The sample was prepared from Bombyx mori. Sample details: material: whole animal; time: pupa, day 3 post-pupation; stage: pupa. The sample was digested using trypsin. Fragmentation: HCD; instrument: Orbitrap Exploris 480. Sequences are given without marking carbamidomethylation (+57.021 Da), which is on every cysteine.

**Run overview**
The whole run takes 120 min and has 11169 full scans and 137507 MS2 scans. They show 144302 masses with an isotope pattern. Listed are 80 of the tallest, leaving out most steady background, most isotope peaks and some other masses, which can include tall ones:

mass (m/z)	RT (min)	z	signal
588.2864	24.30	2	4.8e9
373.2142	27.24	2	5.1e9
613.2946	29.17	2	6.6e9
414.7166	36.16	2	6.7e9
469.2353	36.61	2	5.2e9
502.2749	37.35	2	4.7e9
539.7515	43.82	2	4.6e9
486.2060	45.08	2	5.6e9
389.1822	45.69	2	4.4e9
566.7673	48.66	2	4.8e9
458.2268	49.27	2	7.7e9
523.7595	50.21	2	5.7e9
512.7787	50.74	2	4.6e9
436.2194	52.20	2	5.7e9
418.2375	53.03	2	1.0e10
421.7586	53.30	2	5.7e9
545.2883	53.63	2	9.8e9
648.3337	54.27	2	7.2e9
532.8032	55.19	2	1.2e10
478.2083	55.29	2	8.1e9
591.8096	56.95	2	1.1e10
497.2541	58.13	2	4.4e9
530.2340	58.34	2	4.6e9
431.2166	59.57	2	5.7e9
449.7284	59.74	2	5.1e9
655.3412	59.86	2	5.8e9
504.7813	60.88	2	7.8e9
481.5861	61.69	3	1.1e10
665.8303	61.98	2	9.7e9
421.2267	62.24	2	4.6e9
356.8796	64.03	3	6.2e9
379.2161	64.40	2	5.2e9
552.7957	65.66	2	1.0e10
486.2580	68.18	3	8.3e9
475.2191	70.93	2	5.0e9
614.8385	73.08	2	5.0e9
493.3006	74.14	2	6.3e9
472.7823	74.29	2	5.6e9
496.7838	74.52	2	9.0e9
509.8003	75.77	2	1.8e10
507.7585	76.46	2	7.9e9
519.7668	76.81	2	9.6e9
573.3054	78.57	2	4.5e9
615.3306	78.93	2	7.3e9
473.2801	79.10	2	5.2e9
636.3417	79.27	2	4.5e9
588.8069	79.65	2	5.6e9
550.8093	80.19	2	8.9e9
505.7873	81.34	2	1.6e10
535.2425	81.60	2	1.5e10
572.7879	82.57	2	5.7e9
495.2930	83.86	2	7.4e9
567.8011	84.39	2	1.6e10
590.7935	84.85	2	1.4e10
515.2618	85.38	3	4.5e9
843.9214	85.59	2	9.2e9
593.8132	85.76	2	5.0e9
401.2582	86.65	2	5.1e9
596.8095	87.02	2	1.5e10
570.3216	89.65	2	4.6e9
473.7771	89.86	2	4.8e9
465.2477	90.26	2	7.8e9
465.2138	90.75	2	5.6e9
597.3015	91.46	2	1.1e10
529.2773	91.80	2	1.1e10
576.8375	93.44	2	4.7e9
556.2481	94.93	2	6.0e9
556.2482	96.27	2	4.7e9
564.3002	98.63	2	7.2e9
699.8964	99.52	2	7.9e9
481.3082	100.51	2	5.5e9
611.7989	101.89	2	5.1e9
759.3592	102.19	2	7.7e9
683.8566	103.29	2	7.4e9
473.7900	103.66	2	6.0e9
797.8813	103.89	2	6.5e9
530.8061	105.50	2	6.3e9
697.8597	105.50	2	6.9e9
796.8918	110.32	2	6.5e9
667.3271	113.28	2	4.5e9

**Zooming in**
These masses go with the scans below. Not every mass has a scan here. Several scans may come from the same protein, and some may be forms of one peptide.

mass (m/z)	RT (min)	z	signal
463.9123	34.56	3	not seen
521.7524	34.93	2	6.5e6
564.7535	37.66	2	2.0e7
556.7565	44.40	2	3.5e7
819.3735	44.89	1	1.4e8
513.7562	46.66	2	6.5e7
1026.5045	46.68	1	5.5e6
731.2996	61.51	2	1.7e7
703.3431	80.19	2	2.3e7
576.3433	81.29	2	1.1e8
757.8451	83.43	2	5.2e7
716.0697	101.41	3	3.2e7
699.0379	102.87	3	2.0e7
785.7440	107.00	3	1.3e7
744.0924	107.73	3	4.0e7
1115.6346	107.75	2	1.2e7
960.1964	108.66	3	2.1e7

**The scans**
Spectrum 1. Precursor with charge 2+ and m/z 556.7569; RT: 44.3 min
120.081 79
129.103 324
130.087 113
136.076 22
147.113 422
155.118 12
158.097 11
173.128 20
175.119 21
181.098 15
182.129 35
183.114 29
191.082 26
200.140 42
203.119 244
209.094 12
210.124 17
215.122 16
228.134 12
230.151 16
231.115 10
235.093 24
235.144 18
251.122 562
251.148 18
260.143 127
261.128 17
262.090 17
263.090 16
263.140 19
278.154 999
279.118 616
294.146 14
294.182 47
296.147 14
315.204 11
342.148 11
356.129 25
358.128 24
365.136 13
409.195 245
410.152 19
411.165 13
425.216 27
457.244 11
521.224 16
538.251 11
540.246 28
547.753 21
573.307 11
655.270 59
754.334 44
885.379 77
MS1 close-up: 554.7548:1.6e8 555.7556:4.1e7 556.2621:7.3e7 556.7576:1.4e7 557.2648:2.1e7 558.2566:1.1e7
Best match: QVMVDDYSR
Chance of being right: 90%
Protein: Laminin subunit alpha (A0A8R2LYW9)
Assignments:
| m/z | ion |
|---|---|
| 175.12 | y1 |
| 425.22 | y3 |
| 540.25 | y4 |
| 655.27 | y5 |
| 754.33 | y6 |
| 885.38 | y7 |
| 228.13 | b2 |
| 210.12 | b2-H2O |
| 342.15 | b3-NH3 |
| 200.14 | a2 |
| 547.75 | parent-H2O++ |
| 136.08 | imm Y |

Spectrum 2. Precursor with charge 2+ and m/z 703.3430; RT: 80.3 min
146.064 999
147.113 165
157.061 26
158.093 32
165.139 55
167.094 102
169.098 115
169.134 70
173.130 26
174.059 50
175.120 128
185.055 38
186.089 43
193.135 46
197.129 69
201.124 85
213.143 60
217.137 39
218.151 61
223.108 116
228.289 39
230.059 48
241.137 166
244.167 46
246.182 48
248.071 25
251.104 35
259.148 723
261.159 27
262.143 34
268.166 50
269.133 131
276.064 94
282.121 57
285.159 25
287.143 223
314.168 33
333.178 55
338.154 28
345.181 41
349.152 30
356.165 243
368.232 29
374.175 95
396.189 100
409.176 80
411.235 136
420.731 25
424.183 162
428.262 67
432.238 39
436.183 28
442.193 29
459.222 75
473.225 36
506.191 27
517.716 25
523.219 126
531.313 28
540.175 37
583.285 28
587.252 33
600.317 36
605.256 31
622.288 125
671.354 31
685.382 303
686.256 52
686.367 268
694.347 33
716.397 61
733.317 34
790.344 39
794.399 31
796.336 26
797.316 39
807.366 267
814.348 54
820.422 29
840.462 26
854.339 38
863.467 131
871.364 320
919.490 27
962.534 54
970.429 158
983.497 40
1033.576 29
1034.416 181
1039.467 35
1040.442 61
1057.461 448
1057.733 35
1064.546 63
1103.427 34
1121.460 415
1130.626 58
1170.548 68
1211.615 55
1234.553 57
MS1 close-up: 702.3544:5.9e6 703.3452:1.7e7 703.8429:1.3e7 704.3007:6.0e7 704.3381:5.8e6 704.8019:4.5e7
Best match: CDPAVFNAVVDAK
Chance of being right: 90%
Protein: Laminin subunit alpha (A0A8R2LYW9)
Assignments:
| m/z | ion |
|---|---|
| 147.11 | y1 |
| 218.15 | y2 |
| 333.18 | y3 |
| 531.31 | y5 |
| 716.40 | y7 |
| 863.47 | y8 |
| 962.53 | y9 |
| 1033.58 | y10 |
| 1130.63 | y11 |
| 276.06 | b2 |
| 201.12 | y2-NH3 |
| 248.07 | a2 |

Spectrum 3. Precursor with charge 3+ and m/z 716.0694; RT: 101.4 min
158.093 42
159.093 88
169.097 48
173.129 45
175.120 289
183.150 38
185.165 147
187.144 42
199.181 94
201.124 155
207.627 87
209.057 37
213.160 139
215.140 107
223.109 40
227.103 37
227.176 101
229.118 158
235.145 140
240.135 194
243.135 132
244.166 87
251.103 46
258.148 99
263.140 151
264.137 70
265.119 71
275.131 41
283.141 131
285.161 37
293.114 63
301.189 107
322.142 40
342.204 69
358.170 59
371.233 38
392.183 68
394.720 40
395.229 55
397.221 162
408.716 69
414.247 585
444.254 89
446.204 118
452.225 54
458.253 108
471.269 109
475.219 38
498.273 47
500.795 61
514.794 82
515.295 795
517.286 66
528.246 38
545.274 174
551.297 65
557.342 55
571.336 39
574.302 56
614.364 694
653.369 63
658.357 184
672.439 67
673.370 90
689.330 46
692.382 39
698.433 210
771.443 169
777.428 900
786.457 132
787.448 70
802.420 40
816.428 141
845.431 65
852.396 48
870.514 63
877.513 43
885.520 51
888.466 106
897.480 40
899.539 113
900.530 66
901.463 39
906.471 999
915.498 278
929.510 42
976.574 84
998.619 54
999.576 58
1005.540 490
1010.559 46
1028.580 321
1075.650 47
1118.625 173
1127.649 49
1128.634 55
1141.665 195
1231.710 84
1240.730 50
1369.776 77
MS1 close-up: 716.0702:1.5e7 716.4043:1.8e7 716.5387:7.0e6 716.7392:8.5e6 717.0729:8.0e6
Best match: IEKPGQYVLLVEYVTPAAR
Chance of being right: 99%
Protein: Laminin subunit alpha (A0A8R2LYW9)
Assignments:
| m/z | ion |
|---|---|
| 175.12 | y1 |
| 414.25 | y4 |
| 207.63 | y4++ |
| 515.30 | y5 |
| 614.36 | y6 |
| 777.43 | y7 |
| 906.47 | y8 |
| 1005.54 | y9 |
| 1118.63 | y10 |
| 1231.71 | y11 |
| 243.14 | b2 |
| 371.23 | b3 |
| 653.37 | b6 |
| 816.43 | b7 |
| 408.72 | b7++ |
| 915.50 | b8 |
| 458.25 | b8++ |
| 1028.58 | b9 |
| 514.79 | b9++ |
| 1141.67 | b10 |
| 571.34 | b10++ |
| 1240.73 | b11 |
| 1369.78 | b12 |
| 158.09 | y1-NH3 |
| 397.22 | y4-NH3 |
| 498.27 | y5-NH3 |
| 888.47 | y8-H2O |
| 551.30 | y10-NH3++ |
| 897.48 | b8-H2O |
| 215.14 | a2 |
| 169.10 | internal-PA |
| 173.13 | internal-VT-CO |
| 185.17 | internal-VL-CO |
| 199.18 | internal-LL-CO |
| 201.12 | internal-VT |
| 213.16 | internal-VL |
| 227.18 | internal-LL |
| 229.12 | internal-VE |
| 235.15 | internal-YV-CO |
| 240.14 | internal-PAA |
| 258.15 | internal-EK |
| 263.14 | internal-YV |
| 265.12 | internal-EY-CO |
| 283.14 | internal-PGQ |
| 293.11 | internal-EY |
| 342.20 | internal-LVE |
| 392.18 | internal-VEY |
| 446.20 | internal-PGQY |
| 545.27 | internal-PGQYV |
| 658.36 | internal-PGQYVL |

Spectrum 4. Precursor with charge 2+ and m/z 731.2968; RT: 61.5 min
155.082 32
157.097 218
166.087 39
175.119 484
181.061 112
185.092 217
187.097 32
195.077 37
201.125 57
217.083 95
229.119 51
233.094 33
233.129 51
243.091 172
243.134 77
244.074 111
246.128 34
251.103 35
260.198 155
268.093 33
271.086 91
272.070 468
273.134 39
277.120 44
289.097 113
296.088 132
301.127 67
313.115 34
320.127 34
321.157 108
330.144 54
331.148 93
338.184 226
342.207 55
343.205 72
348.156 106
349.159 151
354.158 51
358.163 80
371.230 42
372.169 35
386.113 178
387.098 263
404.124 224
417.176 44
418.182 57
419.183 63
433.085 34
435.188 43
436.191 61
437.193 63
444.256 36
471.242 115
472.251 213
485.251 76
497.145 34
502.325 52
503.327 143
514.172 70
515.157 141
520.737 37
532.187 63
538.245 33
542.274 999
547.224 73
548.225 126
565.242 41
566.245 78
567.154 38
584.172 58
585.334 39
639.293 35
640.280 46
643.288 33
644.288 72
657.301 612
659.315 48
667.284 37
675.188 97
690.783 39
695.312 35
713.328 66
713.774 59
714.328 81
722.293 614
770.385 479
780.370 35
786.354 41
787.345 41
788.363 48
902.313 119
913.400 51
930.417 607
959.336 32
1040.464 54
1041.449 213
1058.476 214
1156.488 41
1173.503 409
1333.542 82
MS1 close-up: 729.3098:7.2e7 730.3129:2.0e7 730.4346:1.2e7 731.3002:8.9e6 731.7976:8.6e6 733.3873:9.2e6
Best match: QCDQCLDGFYR
Chance of being right: 99%
Protein: Laminin subunit alpha (A0A8R2LYW9)
Assignments:
| m/z | ion |
|---|---|
| 175.12 | y1 |
| 338.18 | y2 |
| 485.25 | y3 |
| 542.27 | y4 |
| 657.30 | y5 |
| 770.39 | y6 |
| 930.42 | y7 |
| 1058.48 | y8 |
| 1173.50 | y9 |
| 1333.54 | y10 |
| 289.10 | b2 |
| 404.12 | b3 |
| 532.19 | b4 |
| 321.16 | y2-NH3 |
| 639.29 | y5-H2O |
| 640.28 | y5-NH3 |
| 1040.46 | y8-H2O |
| 1041.45 | y8-NH3 |
| 520.74 | y8-H2O++ |
| 271.09 | b2-H2O |
| 272.07 | b2-NH3 |
| 386.11 | b3-H2O |
| 387.10 | b3-NH3 |
| 514.17 | b4-H2O |
| 515.16 | b4-NH3 |
| 675.19 | b5-NH3 |
| 902.31 | b7-H2O |
| 959.34 | b8-H2O |
| 722.29 | parent-H2O++ |
| 201.13 | internal-LD-CO |
| 229.12 | internal-LD |
| 320.13 | internal-DGF |

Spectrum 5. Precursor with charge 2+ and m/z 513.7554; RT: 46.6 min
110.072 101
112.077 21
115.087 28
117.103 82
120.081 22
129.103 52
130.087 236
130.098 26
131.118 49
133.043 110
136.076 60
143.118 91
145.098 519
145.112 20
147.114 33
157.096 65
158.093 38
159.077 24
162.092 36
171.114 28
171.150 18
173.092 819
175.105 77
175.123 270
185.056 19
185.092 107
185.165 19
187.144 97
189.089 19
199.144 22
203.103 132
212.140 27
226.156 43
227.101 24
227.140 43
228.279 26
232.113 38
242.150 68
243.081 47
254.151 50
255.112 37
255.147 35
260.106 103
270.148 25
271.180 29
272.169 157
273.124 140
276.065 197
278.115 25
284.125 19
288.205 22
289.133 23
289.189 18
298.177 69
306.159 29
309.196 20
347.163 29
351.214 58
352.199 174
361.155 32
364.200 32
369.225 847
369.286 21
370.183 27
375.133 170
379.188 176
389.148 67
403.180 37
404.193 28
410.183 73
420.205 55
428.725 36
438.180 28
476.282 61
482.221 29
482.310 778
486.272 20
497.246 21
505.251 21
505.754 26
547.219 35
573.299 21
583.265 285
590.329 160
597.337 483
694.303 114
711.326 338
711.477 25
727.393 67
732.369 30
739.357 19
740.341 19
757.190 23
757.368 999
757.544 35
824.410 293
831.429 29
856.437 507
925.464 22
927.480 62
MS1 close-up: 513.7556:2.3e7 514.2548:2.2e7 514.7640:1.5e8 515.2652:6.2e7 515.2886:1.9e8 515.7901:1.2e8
Best match: TTLQYNMR
Chance of being right: 99%
Protein: Laminin subunit alpha (A0A8R2LYW9)
Assignments:
| m/z | ion |
|---|---|
| 306.16 | y2 |
| 420.21 | y3 |
| 583.27 | y4 |
| 711.33 | y5 |
| 824.41 | y6 |
| 925.46 | y7 |
| 203.10 | b2 |
| 158.09 | y1-NH3 |
| 289.13 | y2-NH3 |
| 403.18 | y3-NH3 |
| 694.30 | y5-NH3 |
| 404.19 | y6-NH3++ |
| 185.09 | b2-H2O |
| 298.18 | b3-H2O |
| 175.11 | a2 |
| 505.25 | parent-NH3++ |
| 136.08 | imm Y |
| 505.75 | parent-NH3++ iso1 |

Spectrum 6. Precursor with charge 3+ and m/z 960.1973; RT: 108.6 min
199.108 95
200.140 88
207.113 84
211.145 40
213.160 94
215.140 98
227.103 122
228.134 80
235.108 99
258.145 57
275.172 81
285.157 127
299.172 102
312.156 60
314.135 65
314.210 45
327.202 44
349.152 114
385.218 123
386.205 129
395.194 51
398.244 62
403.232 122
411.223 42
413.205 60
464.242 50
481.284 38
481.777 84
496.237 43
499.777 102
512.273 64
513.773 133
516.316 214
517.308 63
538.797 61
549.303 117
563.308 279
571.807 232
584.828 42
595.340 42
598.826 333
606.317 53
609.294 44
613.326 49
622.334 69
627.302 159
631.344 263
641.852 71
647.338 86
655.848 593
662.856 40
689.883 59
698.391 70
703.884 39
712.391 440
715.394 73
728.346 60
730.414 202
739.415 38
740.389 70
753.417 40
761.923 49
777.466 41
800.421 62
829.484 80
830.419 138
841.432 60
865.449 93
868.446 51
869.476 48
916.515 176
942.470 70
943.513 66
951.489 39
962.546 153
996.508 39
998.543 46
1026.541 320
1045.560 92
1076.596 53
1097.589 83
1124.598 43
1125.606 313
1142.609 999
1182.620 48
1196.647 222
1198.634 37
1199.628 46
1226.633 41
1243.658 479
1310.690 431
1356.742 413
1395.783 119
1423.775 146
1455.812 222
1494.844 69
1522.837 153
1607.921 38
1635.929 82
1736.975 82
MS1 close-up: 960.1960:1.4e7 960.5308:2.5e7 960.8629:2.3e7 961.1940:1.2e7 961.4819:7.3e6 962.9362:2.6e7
Best match: YANPLRDPVVANIVITPESVVDIQQK
Chance of being right: 99%
Protein: Laminin subunit alpha (A0A8R2LYW9)
Assignments:
| m/z | ion |
|---|---|
| 275.17 | y2 |
| 403.23 | y3 |
| 516.32 | y4 |
| 631.34 | y5 |
| 730.41 | y6 |
| 829.48 | y7 |
| 916.52 | y8 |
| 1045.56 | y9 |
| 1142.61 | y10 |
| 571.81 | y10++ |
| 1243.66 | y11 |
| 622.33 | y11++ |
| 1356.74 | y12 |
| 1455.81 | y13 |
| 235.11 | b2 |
| 349.15 | b3 |
| 715.39 | b6 |
| 830.42 | b7 |
| 464.24 | b8++ |
| 1026.54 | b9 |
| 513.77 | b9++ |
| 1125.61 | b10 |
| 563.31 | b10++ |
| 1196.65 | b11 |
| 598.83 | b11++ |
| 1310.69 | b12 |
| 655.85 | b12++ |
| 1423.78 | b13 |
| 712.39 | b13++ |
| 1522.84 | b14 |
| 761.92 | b14++ |
| 1635.93 | b15 |
| 1736.98 | b16 |
| 258.15 | y2-NH3 |
| 385.22 | y3-H2O |
| 386.21 | y3-NH3 |
| 1226.63 | y11-NH3 |
| 647.34 | b12-NH3++ |
| 703.88 | b13-NH3++ |
| 753.42 | b14-NH3++ |
| 207.11 | a2 |
| 998.54 | a9 |
| 1395.78 | a13 |
| 1494.84 | a14 |
| 199.11 | internal-TP |
| 200.14 | internal-NI-CO |
| 211.15 | internal-PL |
| 213.16 | internal-IV |
| 215.14 | internal-IT |
| 227.10 | internal-PE |
| 228.13 | internal-NI |
| 285.16 | internal-VAN |
| 299.17 | internal-ANI |
| 312.16 | internal-DPV |
| 314.14 | internal-PES |
| 314.21 | internal-VIT |
| 327.20 | internal-NIV |
| 398.24 | internal-VANI |
| 411.22 | internal-DPVV |
| 413.21 | internal-PESV |
| 512.27 | internal-PESVV |
| 627.30 | internal-PESVVD |

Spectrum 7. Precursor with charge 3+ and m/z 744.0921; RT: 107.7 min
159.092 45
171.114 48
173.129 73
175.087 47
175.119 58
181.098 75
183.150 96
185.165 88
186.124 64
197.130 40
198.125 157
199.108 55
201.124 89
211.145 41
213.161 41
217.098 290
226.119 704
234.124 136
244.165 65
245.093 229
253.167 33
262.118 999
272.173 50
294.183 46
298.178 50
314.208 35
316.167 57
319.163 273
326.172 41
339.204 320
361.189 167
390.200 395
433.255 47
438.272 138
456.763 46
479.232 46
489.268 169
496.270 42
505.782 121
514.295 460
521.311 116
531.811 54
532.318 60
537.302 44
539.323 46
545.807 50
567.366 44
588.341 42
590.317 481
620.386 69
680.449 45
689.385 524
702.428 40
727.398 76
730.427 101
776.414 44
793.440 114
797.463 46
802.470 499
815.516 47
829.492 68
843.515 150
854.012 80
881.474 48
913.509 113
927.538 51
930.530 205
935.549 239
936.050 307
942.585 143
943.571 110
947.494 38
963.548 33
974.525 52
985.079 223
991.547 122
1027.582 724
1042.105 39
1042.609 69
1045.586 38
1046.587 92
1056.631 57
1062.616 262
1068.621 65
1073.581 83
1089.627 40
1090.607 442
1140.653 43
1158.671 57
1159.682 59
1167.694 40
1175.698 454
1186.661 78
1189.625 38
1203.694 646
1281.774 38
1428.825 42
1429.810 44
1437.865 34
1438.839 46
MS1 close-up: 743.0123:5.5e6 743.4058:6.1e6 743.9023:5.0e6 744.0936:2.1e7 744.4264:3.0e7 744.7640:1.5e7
Best match: FNVYLRPTVLPQLVTVAGDK
Chance of being right: 99%
Protein: Laminin subunit alpha (A0A8R2LYW9)
Assignments:
| m/z | ion |
|---|---|
| 319.16 | y3 |
| 390.20 | y4 |
| 489.27 | y5 |
| 590.32 | y6 |
| 689.39 | y7 |
| 802.47 | y8 |
| 930.53 | y9 |
| 1027.58 | y10 |
| 514.30 | y10++ |
| 854.01 | y16++ |
| 935.55 | y17++ |
| 1042.11 | y19++ |
| 262.12 | b2 |
| 361.19 | b3 |
| 793.44 | b6 |
| 991.55 | b8 |
| 496.27 | b8++ |
| 1090.61 | b9 |
| 545.81 | b9++ |
| 1203.69 | b10 |
| 985.08 | b18++ |
| 913.51 | y9-NH3 |
| 456.76 | y9-H2O++ |
| 505.78 | y10-NH3++ |
| 245.09 | b2-NH3 |
| 776.41 | b6-NH3 |
| 1073.58 | b9-NH3 |
| 1186.66 | b10-NH3 |
| 234.12 | a2 |
| 963.55 | a8 |
| 1062.62 | a9 |
| 1175.70 | a10 |
| 171.11 | internal-VA |
| 173.13 | internal-TV-CO |
| 181.10 | internal-PT-H2O |
| 183.15 | internal-LP-CO |
| 185.17 | internal-VL-CO |
| 198.13 | internal-PQ-CO |
| 199.11 | internal-PT |
| 201.12 | internal-TV |
| 211.15 | internal-LP |
| 213.16 | internal-VL |
| 226.12 | internal-PQ |
| 298.18 | internal-PTV |
| 314.21 | internal-TVL |
| 339.20 | internal-LPQ |
| 433.26 | internal-YLR |
| 438.27 | internal-VLPQ |
| 539.32 | internal-PQLVT |
| 936.05 | y17++ iso1 |
| 1042.61 | y19++ iso1 |

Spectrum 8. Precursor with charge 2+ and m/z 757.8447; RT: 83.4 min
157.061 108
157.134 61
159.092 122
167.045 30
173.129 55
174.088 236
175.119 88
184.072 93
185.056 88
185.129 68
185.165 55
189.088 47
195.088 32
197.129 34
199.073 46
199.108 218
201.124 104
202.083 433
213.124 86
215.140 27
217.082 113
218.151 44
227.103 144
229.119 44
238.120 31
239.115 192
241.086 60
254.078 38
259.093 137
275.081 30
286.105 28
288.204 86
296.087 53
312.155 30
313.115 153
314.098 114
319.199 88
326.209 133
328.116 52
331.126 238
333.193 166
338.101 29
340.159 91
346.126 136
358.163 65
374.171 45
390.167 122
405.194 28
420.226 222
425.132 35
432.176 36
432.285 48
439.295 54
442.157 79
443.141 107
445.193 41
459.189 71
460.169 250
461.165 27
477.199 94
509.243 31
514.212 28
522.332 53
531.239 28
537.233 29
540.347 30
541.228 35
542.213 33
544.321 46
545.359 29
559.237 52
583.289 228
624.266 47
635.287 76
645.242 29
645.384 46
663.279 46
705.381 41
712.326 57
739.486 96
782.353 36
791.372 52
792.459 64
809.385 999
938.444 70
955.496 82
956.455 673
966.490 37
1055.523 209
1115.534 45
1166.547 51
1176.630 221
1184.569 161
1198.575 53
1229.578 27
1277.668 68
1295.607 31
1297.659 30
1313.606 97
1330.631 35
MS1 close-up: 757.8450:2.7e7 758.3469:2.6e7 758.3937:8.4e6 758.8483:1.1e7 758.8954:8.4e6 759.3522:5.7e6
Best match: NSEEVFPEYSWK
Chance of being right: 99%
Protein: Laminin subunit alpha (A0A8R2LYW9)
Assignments:
| m/z | ion |
|---|---|
| 333.19 | y2 |
| 420.23 | y3 |
| 583.29 | y4 |
| 712.33 | y5 |
| 809.39 | y6 |
| 405.19 | y6++ |
| 956.46 | y7 |
| 1055.52 | y8 |
| 1184.57 | y9 |
| 1313.61 | y10 |
| 202.08 | b2 |
| 331.13 | b3 |
| 460.17 | b4 |
| 559.24 | b5 |
| 791.37 | y6-H2O |
| 938.44 | y7-H2O |
| 1166.55 | y9-H2O |
| 1295.61 | y10-H2O |
| 184.07 | b2-H2O |
| 185.06 | b2-NH3 |
| 313.12 | b3-H2O |
| 314.10 | b3-NH3 |
| 442.16 | b4-H2O |
| 443.14 | b4-NH3 |
| 541.23 | b5-H2O |
| 542.21 | b5-NH3 |
| 174.09 | a2 |
| 432.18 | a4 |
| 531.24 | a5 |
| 189.09 | internal-SE-CO |
| 199.07 | internal-SE-H2O |
| 199.11 | internal-PE-CO |
| 201.12 | internal-EV-CO |
| 217.08 | internal-SE |
| 227.10 | internal-PE |
| 229.12 | internal-EV |
| 259.09 | internal-EE |
| 328.12 | internal-SEE-H2O |
| 346.13 | internal-SEE |
| 358.16 | internal-EEV |
| 374.17 | internal-FPE |
| 390.17 | internal-PEY |
| 445.19 | internal-SEEV |
| 477.20 | internal-PEYS |
| 537.23 | internal-FPEY |
| 663.28 | internal-PEYSW |
| 159.09 | imm W |

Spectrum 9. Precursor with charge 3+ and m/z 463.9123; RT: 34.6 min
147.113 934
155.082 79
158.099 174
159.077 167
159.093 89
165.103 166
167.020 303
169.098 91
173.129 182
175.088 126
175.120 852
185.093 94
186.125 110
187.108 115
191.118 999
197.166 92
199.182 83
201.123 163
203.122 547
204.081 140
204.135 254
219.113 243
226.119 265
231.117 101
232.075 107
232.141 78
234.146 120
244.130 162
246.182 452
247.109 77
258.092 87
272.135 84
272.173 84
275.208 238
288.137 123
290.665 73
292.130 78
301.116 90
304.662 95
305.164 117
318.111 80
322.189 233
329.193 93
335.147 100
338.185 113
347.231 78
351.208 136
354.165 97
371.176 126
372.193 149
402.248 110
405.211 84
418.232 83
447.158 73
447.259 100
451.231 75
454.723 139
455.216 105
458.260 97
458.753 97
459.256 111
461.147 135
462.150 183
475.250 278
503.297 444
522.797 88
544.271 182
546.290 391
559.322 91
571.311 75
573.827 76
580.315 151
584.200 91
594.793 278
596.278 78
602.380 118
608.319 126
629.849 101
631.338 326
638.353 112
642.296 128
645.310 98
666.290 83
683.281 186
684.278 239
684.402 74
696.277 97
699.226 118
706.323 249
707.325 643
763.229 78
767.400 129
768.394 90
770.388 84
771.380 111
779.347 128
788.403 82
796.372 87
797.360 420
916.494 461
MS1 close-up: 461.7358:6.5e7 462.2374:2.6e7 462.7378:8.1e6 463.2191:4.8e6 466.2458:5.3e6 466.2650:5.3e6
Best match: MVDKPCIVGDKK
Chance of being right: 99%
Protein: Laminin subunit alpha (A0A8R2LYW9)
Assignments:
| m/z | ion |
|---|---|
| 147.11 | y1 |
| 275.21 | y2 |
| 447.26 | y4 |
| 916.49 | y8 |
| 458.75 | y8++ |
| 522.80 | y9++ |
| 580.32 | y10++ |
| 629.85 | y11++ |
| 231.12 | b2 |
| 187.11 | y3-NH3++ |
| 571.31 | y10-H2O++ |
| 203.12 | a2 |
| 459.26 | y8++ iso1 |
Probably mixed in: AFCAGGDVK (2+), giving b2 219.11, y2 246.18, y4 418.23, y5 475.25, y6 546.29, y7 706.32

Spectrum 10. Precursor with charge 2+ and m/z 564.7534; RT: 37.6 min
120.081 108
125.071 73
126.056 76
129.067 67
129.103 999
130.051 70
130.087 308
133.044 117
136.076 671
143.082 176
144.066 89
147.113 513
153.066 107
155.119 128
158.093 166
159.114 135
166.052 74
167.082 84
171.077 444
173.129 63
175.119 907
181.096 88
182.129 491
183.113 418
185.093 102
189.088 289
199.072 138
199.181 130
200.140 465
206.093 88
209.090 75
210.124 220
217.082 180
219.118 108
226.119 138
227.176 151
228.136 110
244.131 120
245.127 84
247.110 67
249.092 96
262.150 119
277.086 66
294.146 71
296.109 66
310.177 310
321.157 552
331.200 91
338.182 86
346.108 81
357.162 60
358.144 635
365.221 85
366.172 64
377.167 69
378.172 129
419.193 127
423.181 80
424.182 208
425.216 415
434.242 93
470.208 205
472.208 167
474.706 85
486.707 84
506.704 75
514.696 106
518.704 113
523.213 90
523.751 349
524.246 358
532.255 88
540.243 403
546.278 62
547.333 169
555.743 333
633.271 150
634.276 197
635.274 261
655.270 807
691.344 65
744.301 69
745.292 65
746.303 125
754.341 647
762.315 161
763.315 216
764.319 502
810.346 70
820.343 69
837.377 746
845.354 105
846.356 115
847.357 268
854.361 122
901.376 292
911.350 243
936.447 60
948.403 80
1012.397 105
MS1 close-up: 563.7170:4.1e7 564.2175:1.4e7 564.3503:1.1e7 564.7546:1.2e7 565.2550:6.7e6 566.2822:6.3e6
Compared with scan 1, the neutral mass is about 15.99 Da heavier. The peaks in common include scan 1's b2, y1, y3, y4, y5 and y6. Moved by the same mass: scan 1's y7 to 901.38.
Best match: QVM[+15.9949]VDDYSR
Chance of being right: 99%
Protein: Laminin subunit alpha (A0A8R2LYW9)
Assignments:
| m/z | ion |
|---|---|
| 175.12 | y1 |
| 262.15 | y2 |
| 425.22 | y3 |
| 540.24 | y4 |
| 655.27 | y5 |
| 754.34 | y6 |
| 901.38 | y7 |
| 228.14 | b2 |
| 158.09 | y1-NH3 |
| 245.13 | y2-NH3 |
| 523.21 | y4-NH3 |
| 837.38 | y7-CH4SO |
| 936.45 | y8-CH4SO |
| 210.12 | b2-H2O |
| 357.16 | b3-H2O |
| 358.14 | b3-NH3 |
| 200.14 | a2 |
| 136.08 | imm Y |

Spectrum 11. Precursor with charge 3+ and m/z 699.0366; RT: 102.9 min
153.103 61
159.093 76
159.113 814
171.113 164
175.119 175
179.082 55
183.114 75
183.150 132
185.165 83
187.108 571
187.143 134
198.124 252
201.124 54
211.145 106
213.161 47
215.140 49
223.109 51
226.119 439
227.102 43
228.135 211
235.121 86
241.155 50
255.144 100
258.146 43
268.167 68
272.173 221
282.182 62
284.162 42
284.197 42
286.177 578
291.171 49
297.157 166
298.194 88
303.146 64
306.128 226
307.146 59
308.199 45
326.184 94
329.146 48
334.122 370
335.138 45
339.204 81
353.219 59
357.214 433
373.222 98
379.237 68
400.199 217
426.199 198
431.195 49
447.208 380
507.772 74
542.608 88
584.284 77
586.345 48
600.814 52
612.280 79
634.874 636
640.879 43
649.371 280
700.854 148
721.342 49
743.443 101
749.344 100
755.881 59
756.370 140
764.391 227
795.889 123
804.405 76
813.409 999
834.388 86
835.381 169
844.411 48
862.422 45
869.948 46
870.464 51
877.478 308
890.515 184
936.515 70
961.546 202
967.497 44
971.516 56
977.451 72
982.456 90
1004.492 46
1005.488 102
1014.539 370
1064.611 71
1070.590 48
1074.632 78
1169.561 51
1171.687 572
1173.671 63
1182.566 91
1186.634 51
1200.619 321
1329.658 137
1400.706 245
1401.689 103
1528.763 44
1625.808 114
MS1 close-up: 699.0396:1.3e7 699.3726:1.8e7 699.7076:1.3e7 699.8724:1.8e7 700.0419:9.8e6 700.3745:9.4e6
Best match: SVVAIPQAEWHLDYLTPR
Chance of being right: 99%
Protein: Laminin subunit alpha (A0A8R2LYW9)
Assignments:
| m/z | ion |
|---|---|
| 175.12 | y1 |
| 272.17 | y2 |
| 373.22 | y3 |
| 649.37 | y5 |
| 764.39 | y6 |
| 877.48 | y7 |
| 1014.54 | y8 |
| 507.77 | y8++ |
| 1200.62 | y9 |
| 600.81 | y9++ |
| 1329.66 | y10 |
| 1400.71 | y11 |
| 700.85 | y11++ |
| 1528.76 | y12 |
| 1625.81 | y13 |
| 813.41 | y13++ |
| 869.95 | y14++ |
| 187.11 | b2 |
| 286.18 | b3 |
| 357.21 | b4 |
| 255.14 | y2-NH3 |
| 755.88 | y12-H2O++ |
| 756.37 | y12-NH3++ |
| 804.41 | y13-H2O++ |
| 268.17 | b3-H2O |
| 339.20 | b4-H2O |
| 159.11 | a2 |
| 171.11 | internal-VA |
| 183.15 | internal-IP-CO |
| 187.14 | internal-LT-CO |
| 198.12 | internal-PQ-CO |
| 211.15 | internal-IP |
| 215.14 | internal-LT |
| 226.12 | internal-PQ |
| 282.18 | internal-AIP |
| 284.20 | internal-VAI |
| 297.16 | internal-PQA |
| 329.15 | internal-QAE |
| 426.20 | internal-PQAE |
| 612.28 | internal-PQAEW |
| 749.34 | internal-PQAEWH |
| 159.09 | imm W |

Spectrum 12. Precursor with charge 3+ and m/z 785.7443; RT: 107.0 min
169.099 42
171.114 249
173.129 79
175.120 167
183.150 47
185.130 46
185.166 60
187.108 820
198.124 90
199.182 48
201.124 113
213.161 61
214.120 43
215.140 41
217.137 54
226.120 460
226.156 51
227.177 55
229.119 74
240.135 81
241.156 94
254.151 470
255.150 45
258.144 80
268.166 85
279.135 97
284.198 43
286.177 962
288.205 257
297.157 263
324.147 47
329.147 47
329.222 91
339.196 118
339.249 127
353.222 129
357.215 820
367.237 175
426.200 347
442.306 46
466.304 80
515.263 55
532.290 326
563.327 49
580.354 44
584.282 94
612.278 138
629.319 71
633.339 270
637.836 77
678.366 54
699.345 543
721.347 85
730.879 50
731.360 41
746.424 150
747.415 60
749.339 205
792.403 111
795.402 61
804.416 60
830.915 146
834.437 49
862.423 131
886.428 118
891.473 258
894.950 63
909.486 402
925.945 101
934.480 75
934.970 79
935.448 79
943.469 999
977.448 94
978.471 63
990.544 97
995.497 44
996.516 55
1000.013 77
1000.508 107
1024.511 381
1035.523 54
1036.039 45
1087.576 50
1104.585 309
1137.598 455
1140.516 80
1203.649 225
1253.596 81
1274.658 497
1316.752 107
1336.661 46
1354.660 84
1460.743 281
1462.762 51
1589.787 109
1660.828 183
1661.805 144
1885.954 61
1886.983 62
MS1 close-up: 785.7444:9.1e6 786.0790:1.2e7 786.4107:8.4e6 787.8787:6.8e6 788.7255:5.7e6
Against scan 11, the neutral mass is about 260.12 Da heavier. Recurring here: that scan's b2, b3 and b4. Shifted by that mass: that scan's y2 to 532.29 (y4 here), y3 to 633.34 (y5 here), y5 to 909.49 (y7 here), y6 to 1024.51 (y8 here), y7 to 1137.60 (y9 here).
Best match: SVVAIPQAEWHLDYLTPRPY
Chance of being right: 99%
Protein: Laminin subunit alpha (A0A8R2LYW9)
Assignments:
| m/z | ion |
|---|---|
| 279.14 | y2 |
| 532.29 | y4 |
| 633.34 | y5 |
| 746.42 | y6 |
| 909.49 | y7 |
| 1024.51 | y8 |
| 1137.60 | y9 |
| 1274.66 | y10 |
| 637.84 | y10++ |
| 1460.74 | y11 |
| 730.88 | y11++ |
| 1589.79 | y12 |
| 795.40 | y12++ |
| 1660.83 | y13 |
| 830.92 | y13++ |
| 894.95 | y14++ |
| 1885.95 | y15 |
| 943.47 | y15++ |
| 1000.01 | y16++ |
| 1035.52 | y17++ |
| 187.11 | b2 |
| 286.18 | b3 |
| 357.22 | b4 |
| 1087.58 | b19++ |
| 515.26 | y4-NH3 |
| 891.47 | y7-H2O |
| 629.32 | y10-NH3++ |
| 886.43 | y14-NH3++ |
| 169.10 | b2-H2O |
| 268.17 | b3-H2O |
| 329.22 | a4 |
| 171.11 | internal-VA |
| 185.13 | internal-AI |
| 198.12 | internal-PQ-CO |
| 201.12 | internal-LD-CO |
| 215.14 | internal-LT |
| 226.12 | internal-PQ |
| 229.12 | internal-LD |
| 284.20 | internal-VAI |
| 297.16 | internal-PQA |
| 324.15 | internal-WH |
| 329.15 | internal-QAE |
| 426.20 | internal-PQAE |
| 612.28 | internal-PQAEW |
| 749.34 | internal-PQAEWH |
| 1000.51 | y16++ iso1 |

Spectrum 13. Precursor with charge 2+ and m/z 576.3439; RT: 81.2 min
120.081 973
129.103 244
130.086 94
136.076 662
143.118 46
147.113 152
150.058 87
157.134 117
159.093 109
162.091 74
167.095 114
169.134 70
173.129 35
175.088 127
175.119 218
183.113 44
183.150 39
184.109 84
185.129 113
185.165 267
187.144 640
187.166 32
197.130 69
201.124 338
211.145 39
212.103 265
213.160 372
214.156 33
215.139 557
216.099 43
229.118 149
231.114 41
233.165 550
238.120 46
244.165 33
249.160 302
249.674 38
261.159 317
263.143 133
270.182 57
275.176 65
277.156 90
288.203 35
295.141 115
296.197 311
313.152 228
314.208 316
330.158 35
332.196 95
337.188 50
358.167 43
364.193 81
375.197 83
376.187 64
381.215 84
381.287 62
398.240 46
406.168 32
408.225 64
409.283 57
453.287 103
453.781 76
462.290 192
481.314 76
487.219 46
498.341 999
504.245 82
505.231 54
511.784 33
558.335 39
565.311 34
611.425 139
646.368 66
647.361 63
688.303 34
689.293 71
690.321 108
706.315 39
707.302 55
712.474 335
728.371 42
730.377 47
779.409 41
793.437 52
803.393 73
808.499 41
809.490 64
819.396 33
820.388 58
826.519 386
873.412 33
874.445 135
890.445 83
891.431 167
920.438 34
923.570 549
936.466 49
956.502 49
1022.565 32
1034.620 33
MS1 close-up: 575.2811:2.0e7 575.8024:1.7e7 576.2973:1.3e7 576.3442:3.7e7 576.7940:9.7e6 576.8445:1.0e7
Best match: VEPNTIPILR
Chance of being right: 99%
Protein: Laminin subunit alpha (A0A8R2LYW9)
Assignments:
| m/z | ion |
|---|---|
| 175.12 | y1 |
| 288.20 | y2 |
| 498.34 | y4 |
| 611.43 | y5 |
| 712.47 | y6 |
| 826.52 | y7 |
| 923.57 | y8 |
| 462.29 | y8++ |
| 229.12 | b2 |
| 481.31 | y4-NH3 |
| 808.50 | y7-H2O |
| 809.49 | y7-NH3 |
| 453.29 | y8-H2O++ |
| 453.78 | y8-NH3++ |
| 201.12 | a2 |
| 295.14 | internal-PNT-H2O |
| 313.15 | internal-PNT |

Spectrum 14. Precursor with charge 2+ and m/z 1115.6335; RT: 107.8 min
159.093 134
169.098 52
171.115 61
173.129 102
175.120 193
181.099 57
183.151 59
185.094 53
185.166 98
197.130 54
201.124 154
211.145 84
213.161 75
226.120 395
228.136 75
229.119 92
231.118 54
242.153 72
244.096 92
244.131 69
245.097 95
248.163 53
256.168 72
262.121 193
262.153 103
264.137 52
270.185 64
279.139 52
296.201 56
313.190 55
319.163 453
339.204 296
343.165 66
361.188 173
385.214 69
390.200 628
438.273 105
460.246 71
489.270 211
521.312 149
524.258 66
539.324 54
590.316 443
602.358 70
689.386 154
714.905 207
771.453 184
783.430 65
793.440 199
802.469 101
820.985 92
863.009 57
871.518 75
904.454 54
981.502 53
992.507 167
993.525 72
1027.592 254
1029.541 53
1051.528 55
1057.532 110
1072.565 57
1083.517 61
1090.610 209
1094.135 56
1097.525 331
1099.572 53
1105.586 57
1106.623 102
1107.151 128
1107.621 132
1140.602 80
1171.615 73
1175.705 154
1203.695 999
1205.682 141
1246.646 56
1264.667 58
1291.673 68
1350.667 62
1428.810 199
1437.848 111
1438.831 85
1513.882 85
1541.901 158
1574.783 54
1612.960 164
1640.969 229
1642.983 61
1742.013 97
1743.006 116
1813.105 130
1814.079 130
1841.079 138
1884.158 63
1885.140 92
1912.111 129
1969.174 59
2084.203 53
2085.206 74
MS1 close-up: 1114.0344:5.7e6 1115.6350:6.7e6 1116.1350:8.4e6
The same neutral mass as scan 7, at another charge and at about the same time. Shared peaks include that scan's b10, y3, y4, y5, y6, y7, y8 and y10.
Best match: FNVYLRPTVLPQLVTVAGDK
Chance of being right: 99%
Protein: Laminin subunit alpha (A0A8R2LYW9)
Assignments:
| m/z | ion |
|---|---|
| 319.16 | y3 |
| 390.20 | y4 |
| 489.27 | y5 |
| 590.32 | y6 |
| 689.39 | y7 |
| 802.47 | y8 |
| 1027.59 | y10 |
| 1437.85 | y14 |
| 1969.17 | y18 |
| 262.12 | b2 |
| 361.19 | b3 |
| 524.26 | b4 |
| 793.44 | b6 |
| 1090.61 | b9 |
| 1203.70 | b10 |
| 602.36 | b10++ |
| 1428.81 | b12 |
| 714.91 | b12++ |
| 1541.90 | b13 |
| 771.45 | b13++ |
| 1640.97 | b14 |
| 820.99 | b14++ |
| 1742.01 | b15 |
| 871.52 | b15++ |
| 1841.08 | b16 |
| 1912.11 | b17 |
| 2084.20 | b19 |
| 244.13 | y2-H2O |
| 245.10 | b2-NH3 |
| 863.01 | b15-NH3++ |
| 1175.71 | a10 |
| 1612.96 | a14 |
| 1106.62 | parent-H2O++ |
| 171.12 | internal-VA |
| 173.13 | internal-TV-CO |
| 183.15 | internal-LP-CO |
| 185.17 | internal-VL-CO |
| 201.12 | internal-TV |
| 211.15 | internal-LP |
| 213.16 | internal-VL |
| 226.12 | internal-PQ |
| 228.14 | internal-VAG |
| 242.15 | internal-QL |
| 244.10 | internal-AGD |
| 339.20 | internal-LPQ |
| 343.17 | internal-VAGD |
| 438.27 | internal-VLPQ |
| 539.32 | internal-PQLVT |
| 1743.01 | b15 iso1 |
| 2085.21 | b19 iso1 |

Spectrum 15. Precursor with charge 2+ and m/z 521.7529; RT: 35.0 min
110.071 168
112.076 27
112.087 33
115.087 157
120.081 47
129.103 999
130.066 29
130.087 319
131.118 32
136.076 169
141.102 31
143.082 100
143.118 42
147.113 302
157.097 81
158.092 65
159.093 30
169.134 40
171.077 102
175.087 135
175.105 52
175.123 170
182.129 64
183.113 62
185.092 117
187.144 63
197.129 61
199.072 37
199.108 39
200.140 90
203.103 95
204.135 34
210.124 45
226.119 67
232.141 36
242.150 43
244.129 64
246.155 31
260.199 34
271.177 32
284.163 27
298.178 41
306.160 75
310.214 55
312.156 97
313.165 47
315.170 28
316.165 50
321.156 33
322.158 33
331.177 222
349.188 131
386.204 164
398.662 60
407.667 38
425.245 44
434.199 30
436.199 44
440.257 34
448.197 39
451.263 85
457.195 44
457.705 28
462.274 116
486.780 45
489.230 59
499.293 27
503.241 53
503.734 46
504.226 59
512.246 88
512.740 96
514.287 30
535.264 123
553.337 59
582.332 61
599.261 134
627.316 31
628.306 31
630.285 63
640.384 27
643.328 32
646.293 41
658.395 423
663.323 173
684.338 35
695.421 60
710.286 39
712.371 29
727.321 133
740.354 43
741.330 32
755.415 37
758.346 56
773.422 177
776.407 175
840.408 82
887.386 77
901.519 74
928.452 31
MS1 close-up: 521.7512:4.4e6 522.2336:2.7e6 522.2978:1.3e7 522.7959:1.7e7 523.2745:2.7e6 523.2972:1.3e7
Against scan 5, the neutral mass is about 15.99 Da heavier. Shared peaks include that scan's b2. Moved by the same mass: that scan's y2 to 322.16, y3 to 436.20, y4 to 599.26, y5 to 727.32, y6 to 840.41.
Best match: TTLQYNM[+15.9949]R
Chance of being right: 90%
Protein: Laminin subunit alpha (A0A8R2LYW9)
Assignments:
| m/z | ion |
|---|---|
| 322.16 | y2 |
| 436.20 | y3 |
| 599.26 | y4 |
| 727.32 | y5 |
| 840.41 | y6 |
| 203.10 | b2 |
| 158.09 | y1-NH3 |
| 535.26 | y4-CH4SO |
| 663.32 | y5-CH4SO |
| 776.41 | y6-CH4SO |
| 185.09 | b2-H2O |
| 298.18 | b3-H2O |
| 175.11 | a2 |
| 112.09 | imm R-NH3 |
| 136.08 | imm Y |

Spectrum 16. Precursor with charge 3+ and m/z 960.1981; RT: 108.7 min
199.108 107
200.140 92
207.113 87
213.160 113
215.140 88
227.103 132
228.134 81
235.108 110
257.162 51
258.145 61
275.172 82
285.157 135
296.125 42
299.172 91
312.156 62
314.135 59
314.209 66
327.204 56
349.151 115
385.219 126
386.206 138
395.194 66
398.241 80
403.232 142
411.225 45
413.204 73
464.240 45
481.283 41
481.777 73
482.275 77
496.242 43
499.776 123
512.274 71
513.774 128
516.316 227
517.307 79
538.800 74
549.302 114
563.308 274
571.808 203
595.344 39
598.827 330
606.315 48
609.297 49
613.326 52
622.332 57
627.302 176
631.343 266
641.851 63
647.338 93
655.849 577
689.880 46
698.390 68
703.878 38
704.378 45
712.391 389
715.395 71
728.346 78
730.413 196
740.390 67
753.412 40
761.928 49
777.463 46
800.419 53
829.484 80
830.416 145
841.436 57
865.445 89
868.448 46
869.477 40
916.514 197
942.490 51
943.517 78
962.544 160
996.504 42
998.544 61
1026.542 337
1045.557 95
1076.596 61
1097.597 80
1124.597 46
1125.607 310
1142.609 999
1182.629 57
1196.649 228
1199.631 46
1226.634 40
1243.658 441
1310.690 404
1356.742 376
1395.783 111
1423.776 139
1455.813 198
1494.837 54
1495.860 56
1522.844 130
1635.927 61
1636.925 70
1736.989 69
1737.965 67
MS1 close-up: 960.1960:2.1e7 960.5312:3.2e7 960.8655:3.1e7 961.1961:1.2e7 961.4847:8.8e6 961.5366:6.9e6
The same precursor as scan 6 and at about the same time. The peaks in common include that scan's y8, y9, y10, y10++, y11, y11++, y12 and y13.
Best match: YANPLRDPVVANIVITPESVVDIQQK
Chance of being right: 99%
Protein: Laminin subunit alpha (A0A8R2LYW9)
Assignments:
| m/z | ion |
|---|---|
| 275.17 | y2 |
| 403.23 | y3 |
| 516.32 | y4 |
| 631.34 | y5 |
| 730.41 | y6 |
| 829.48 | y7 |
| 916.51 | y8 |
| 1045.56 | y9 |
| 1142.61 | y10 |
| 571.81 | y10++ |
| 1243.66 | y11 |
| 622.33 | y11++ |
| 1356.74 | y12 |
| 1455.81 | y13 |
| 235.11 | b2 |
| 349.15 | b3 |
| 715.40 | b6 |
| 830.42 | b7 |
| 464.24 | b8++ |
| 1026.54 | b9 |
| 513.77 | b9++ |
| 1125.61 | b10 |
| 563.31 | b10++ |
| 1196.65 | b11 |
| 598.83 | b11++ |
| 1310.69 | b12 |
| 655.85 | b12++ |
| 1423.78 | b13 |
| 712.39 | b13++ |
| 1522.84 | b14 |
| 761.93 | b14++ |
| 1635.93 | b15 |
| 1736.99 | b16 |
| 257.16 | y2-H2O |
| 258.15 | y2-NH3 |
| 385.22 | y3-H2O |
| 386.21 | y3-NH3 |
| 1124.60 | y10-H2O |
| 1226.63 | y11-NH3 |
| 647.34 | b12-NH3++ |
| 703.88 | b13-NH3++ |
| 753.41 | b14-NH3++ |
| 207.11 | a2 |
| 998.54 | a9 |
| 1395.78 | a13 |
| 199.11 | internal-TP |
| 200.14 | internal-NI-CO |
| 213.16 | internal-IV |
| 215.14 | internal-IT |
| 227.10 | internal-PE |
| 228.13 | internal-NI |
| 285.16 | internal-VAN |
| 296.13 | internal-PES-H2O |
| 299.17 | internal-ANI |
| 312.16 | internal-DPV |
| 314.14 | internal-PES |
| 314.21 | internal-VIT |
| 327.20 | internal-NIV |
| 398.24 | internal-VANI |
| 411.23 | internal-DPVV |
| 413.20 | internal-PESV |
| 481.28 | internal-PVVAN |
| 482.28 | internal-PLRD |
| 512.27 | internal-PESVV |
| 627.30 | internal-PESVVD |
| 704.38 | b13-NH3++ iso1 |
| 1636.93 | b15 iso1 |

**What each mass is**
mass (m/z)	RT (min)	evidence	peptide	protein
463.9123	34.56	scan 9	MVDKPCIVGDKK	Laminin subunit alpha (A0A8R2LYW9)
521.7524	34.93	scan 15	TTLQYNM[+15.9949]R	Laminin subunit alpha (A0A8R2LYW9)
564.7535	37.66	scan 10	QVM[+15.9949]VDDYSR	Laminin subunit alpha (A0A8R2LYW9)
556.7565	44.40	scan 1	QVMVDDYSR	Laminin subunit alpha (A0A8R2LYW9)
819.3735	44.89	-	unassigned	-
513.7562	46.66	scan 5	TTLQYNMR	Laminin subunit alpha (A0A8R2LYW9)
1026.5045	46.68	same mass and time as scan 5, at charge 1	TTLQYNMR	Laminin subunit alpha (A0A8R2LYW9)
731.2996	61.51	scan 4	QCDQCLDGFYR	Laminin subunit alpha (A0A8R2LYW9)
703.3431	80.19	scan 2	CDPAVFNAVVDAK	Laminin subunit alpha (A0A8R2LYW9)
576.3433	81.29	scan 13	VEPNTIPILR	Laminin subunit alpha (A0A8R2LYW9)
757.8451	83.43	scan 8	NSEEVFPEYSWK	Laminin subunit alpha (A0A8R2LYW9)
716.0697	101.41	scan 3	IEKPGQYVLLVEYVTPAAR	Laminin subunit alpha (A0A8R2LYW9)
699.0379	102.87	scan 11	SVVAIPQAEWHLDYLTPR	Laminin subunit alpha (A0A8R2LYW9)
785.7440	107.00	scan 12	SVVAIPQAEWHLDYLTPRPY	Laminin subunit alpha (A0A8R2LYW9)
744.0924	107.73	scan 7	FNVYLRPTVLPQLVTVAGDK	Laminin subunit alpha (A0A8R2LYW9)
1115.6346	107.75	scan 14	FNVYLRPTVLPQLVTVAGDK	Laminin subunit alpha (A0A8R2LYW9)
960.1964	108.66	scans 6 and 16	YANPLRDPVVANIVITPESVVDIQQK	Laminin subunit alpha (A0A8R2LYW9)

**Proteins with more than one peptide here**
- Scans 1, 2, 3, 4, 5, 6, 7, 8, 9, 10, 11, 12, 13, 14, 15 and 16: 12 peptides of Laminin subunit alpha (A0A8R2LYW9). These scans cover residues 759-769, 844-855, 885-930, 975-986, 1026-1062, 1114-1122, 1149-1168 and 1176-1188 of its 3691 residues.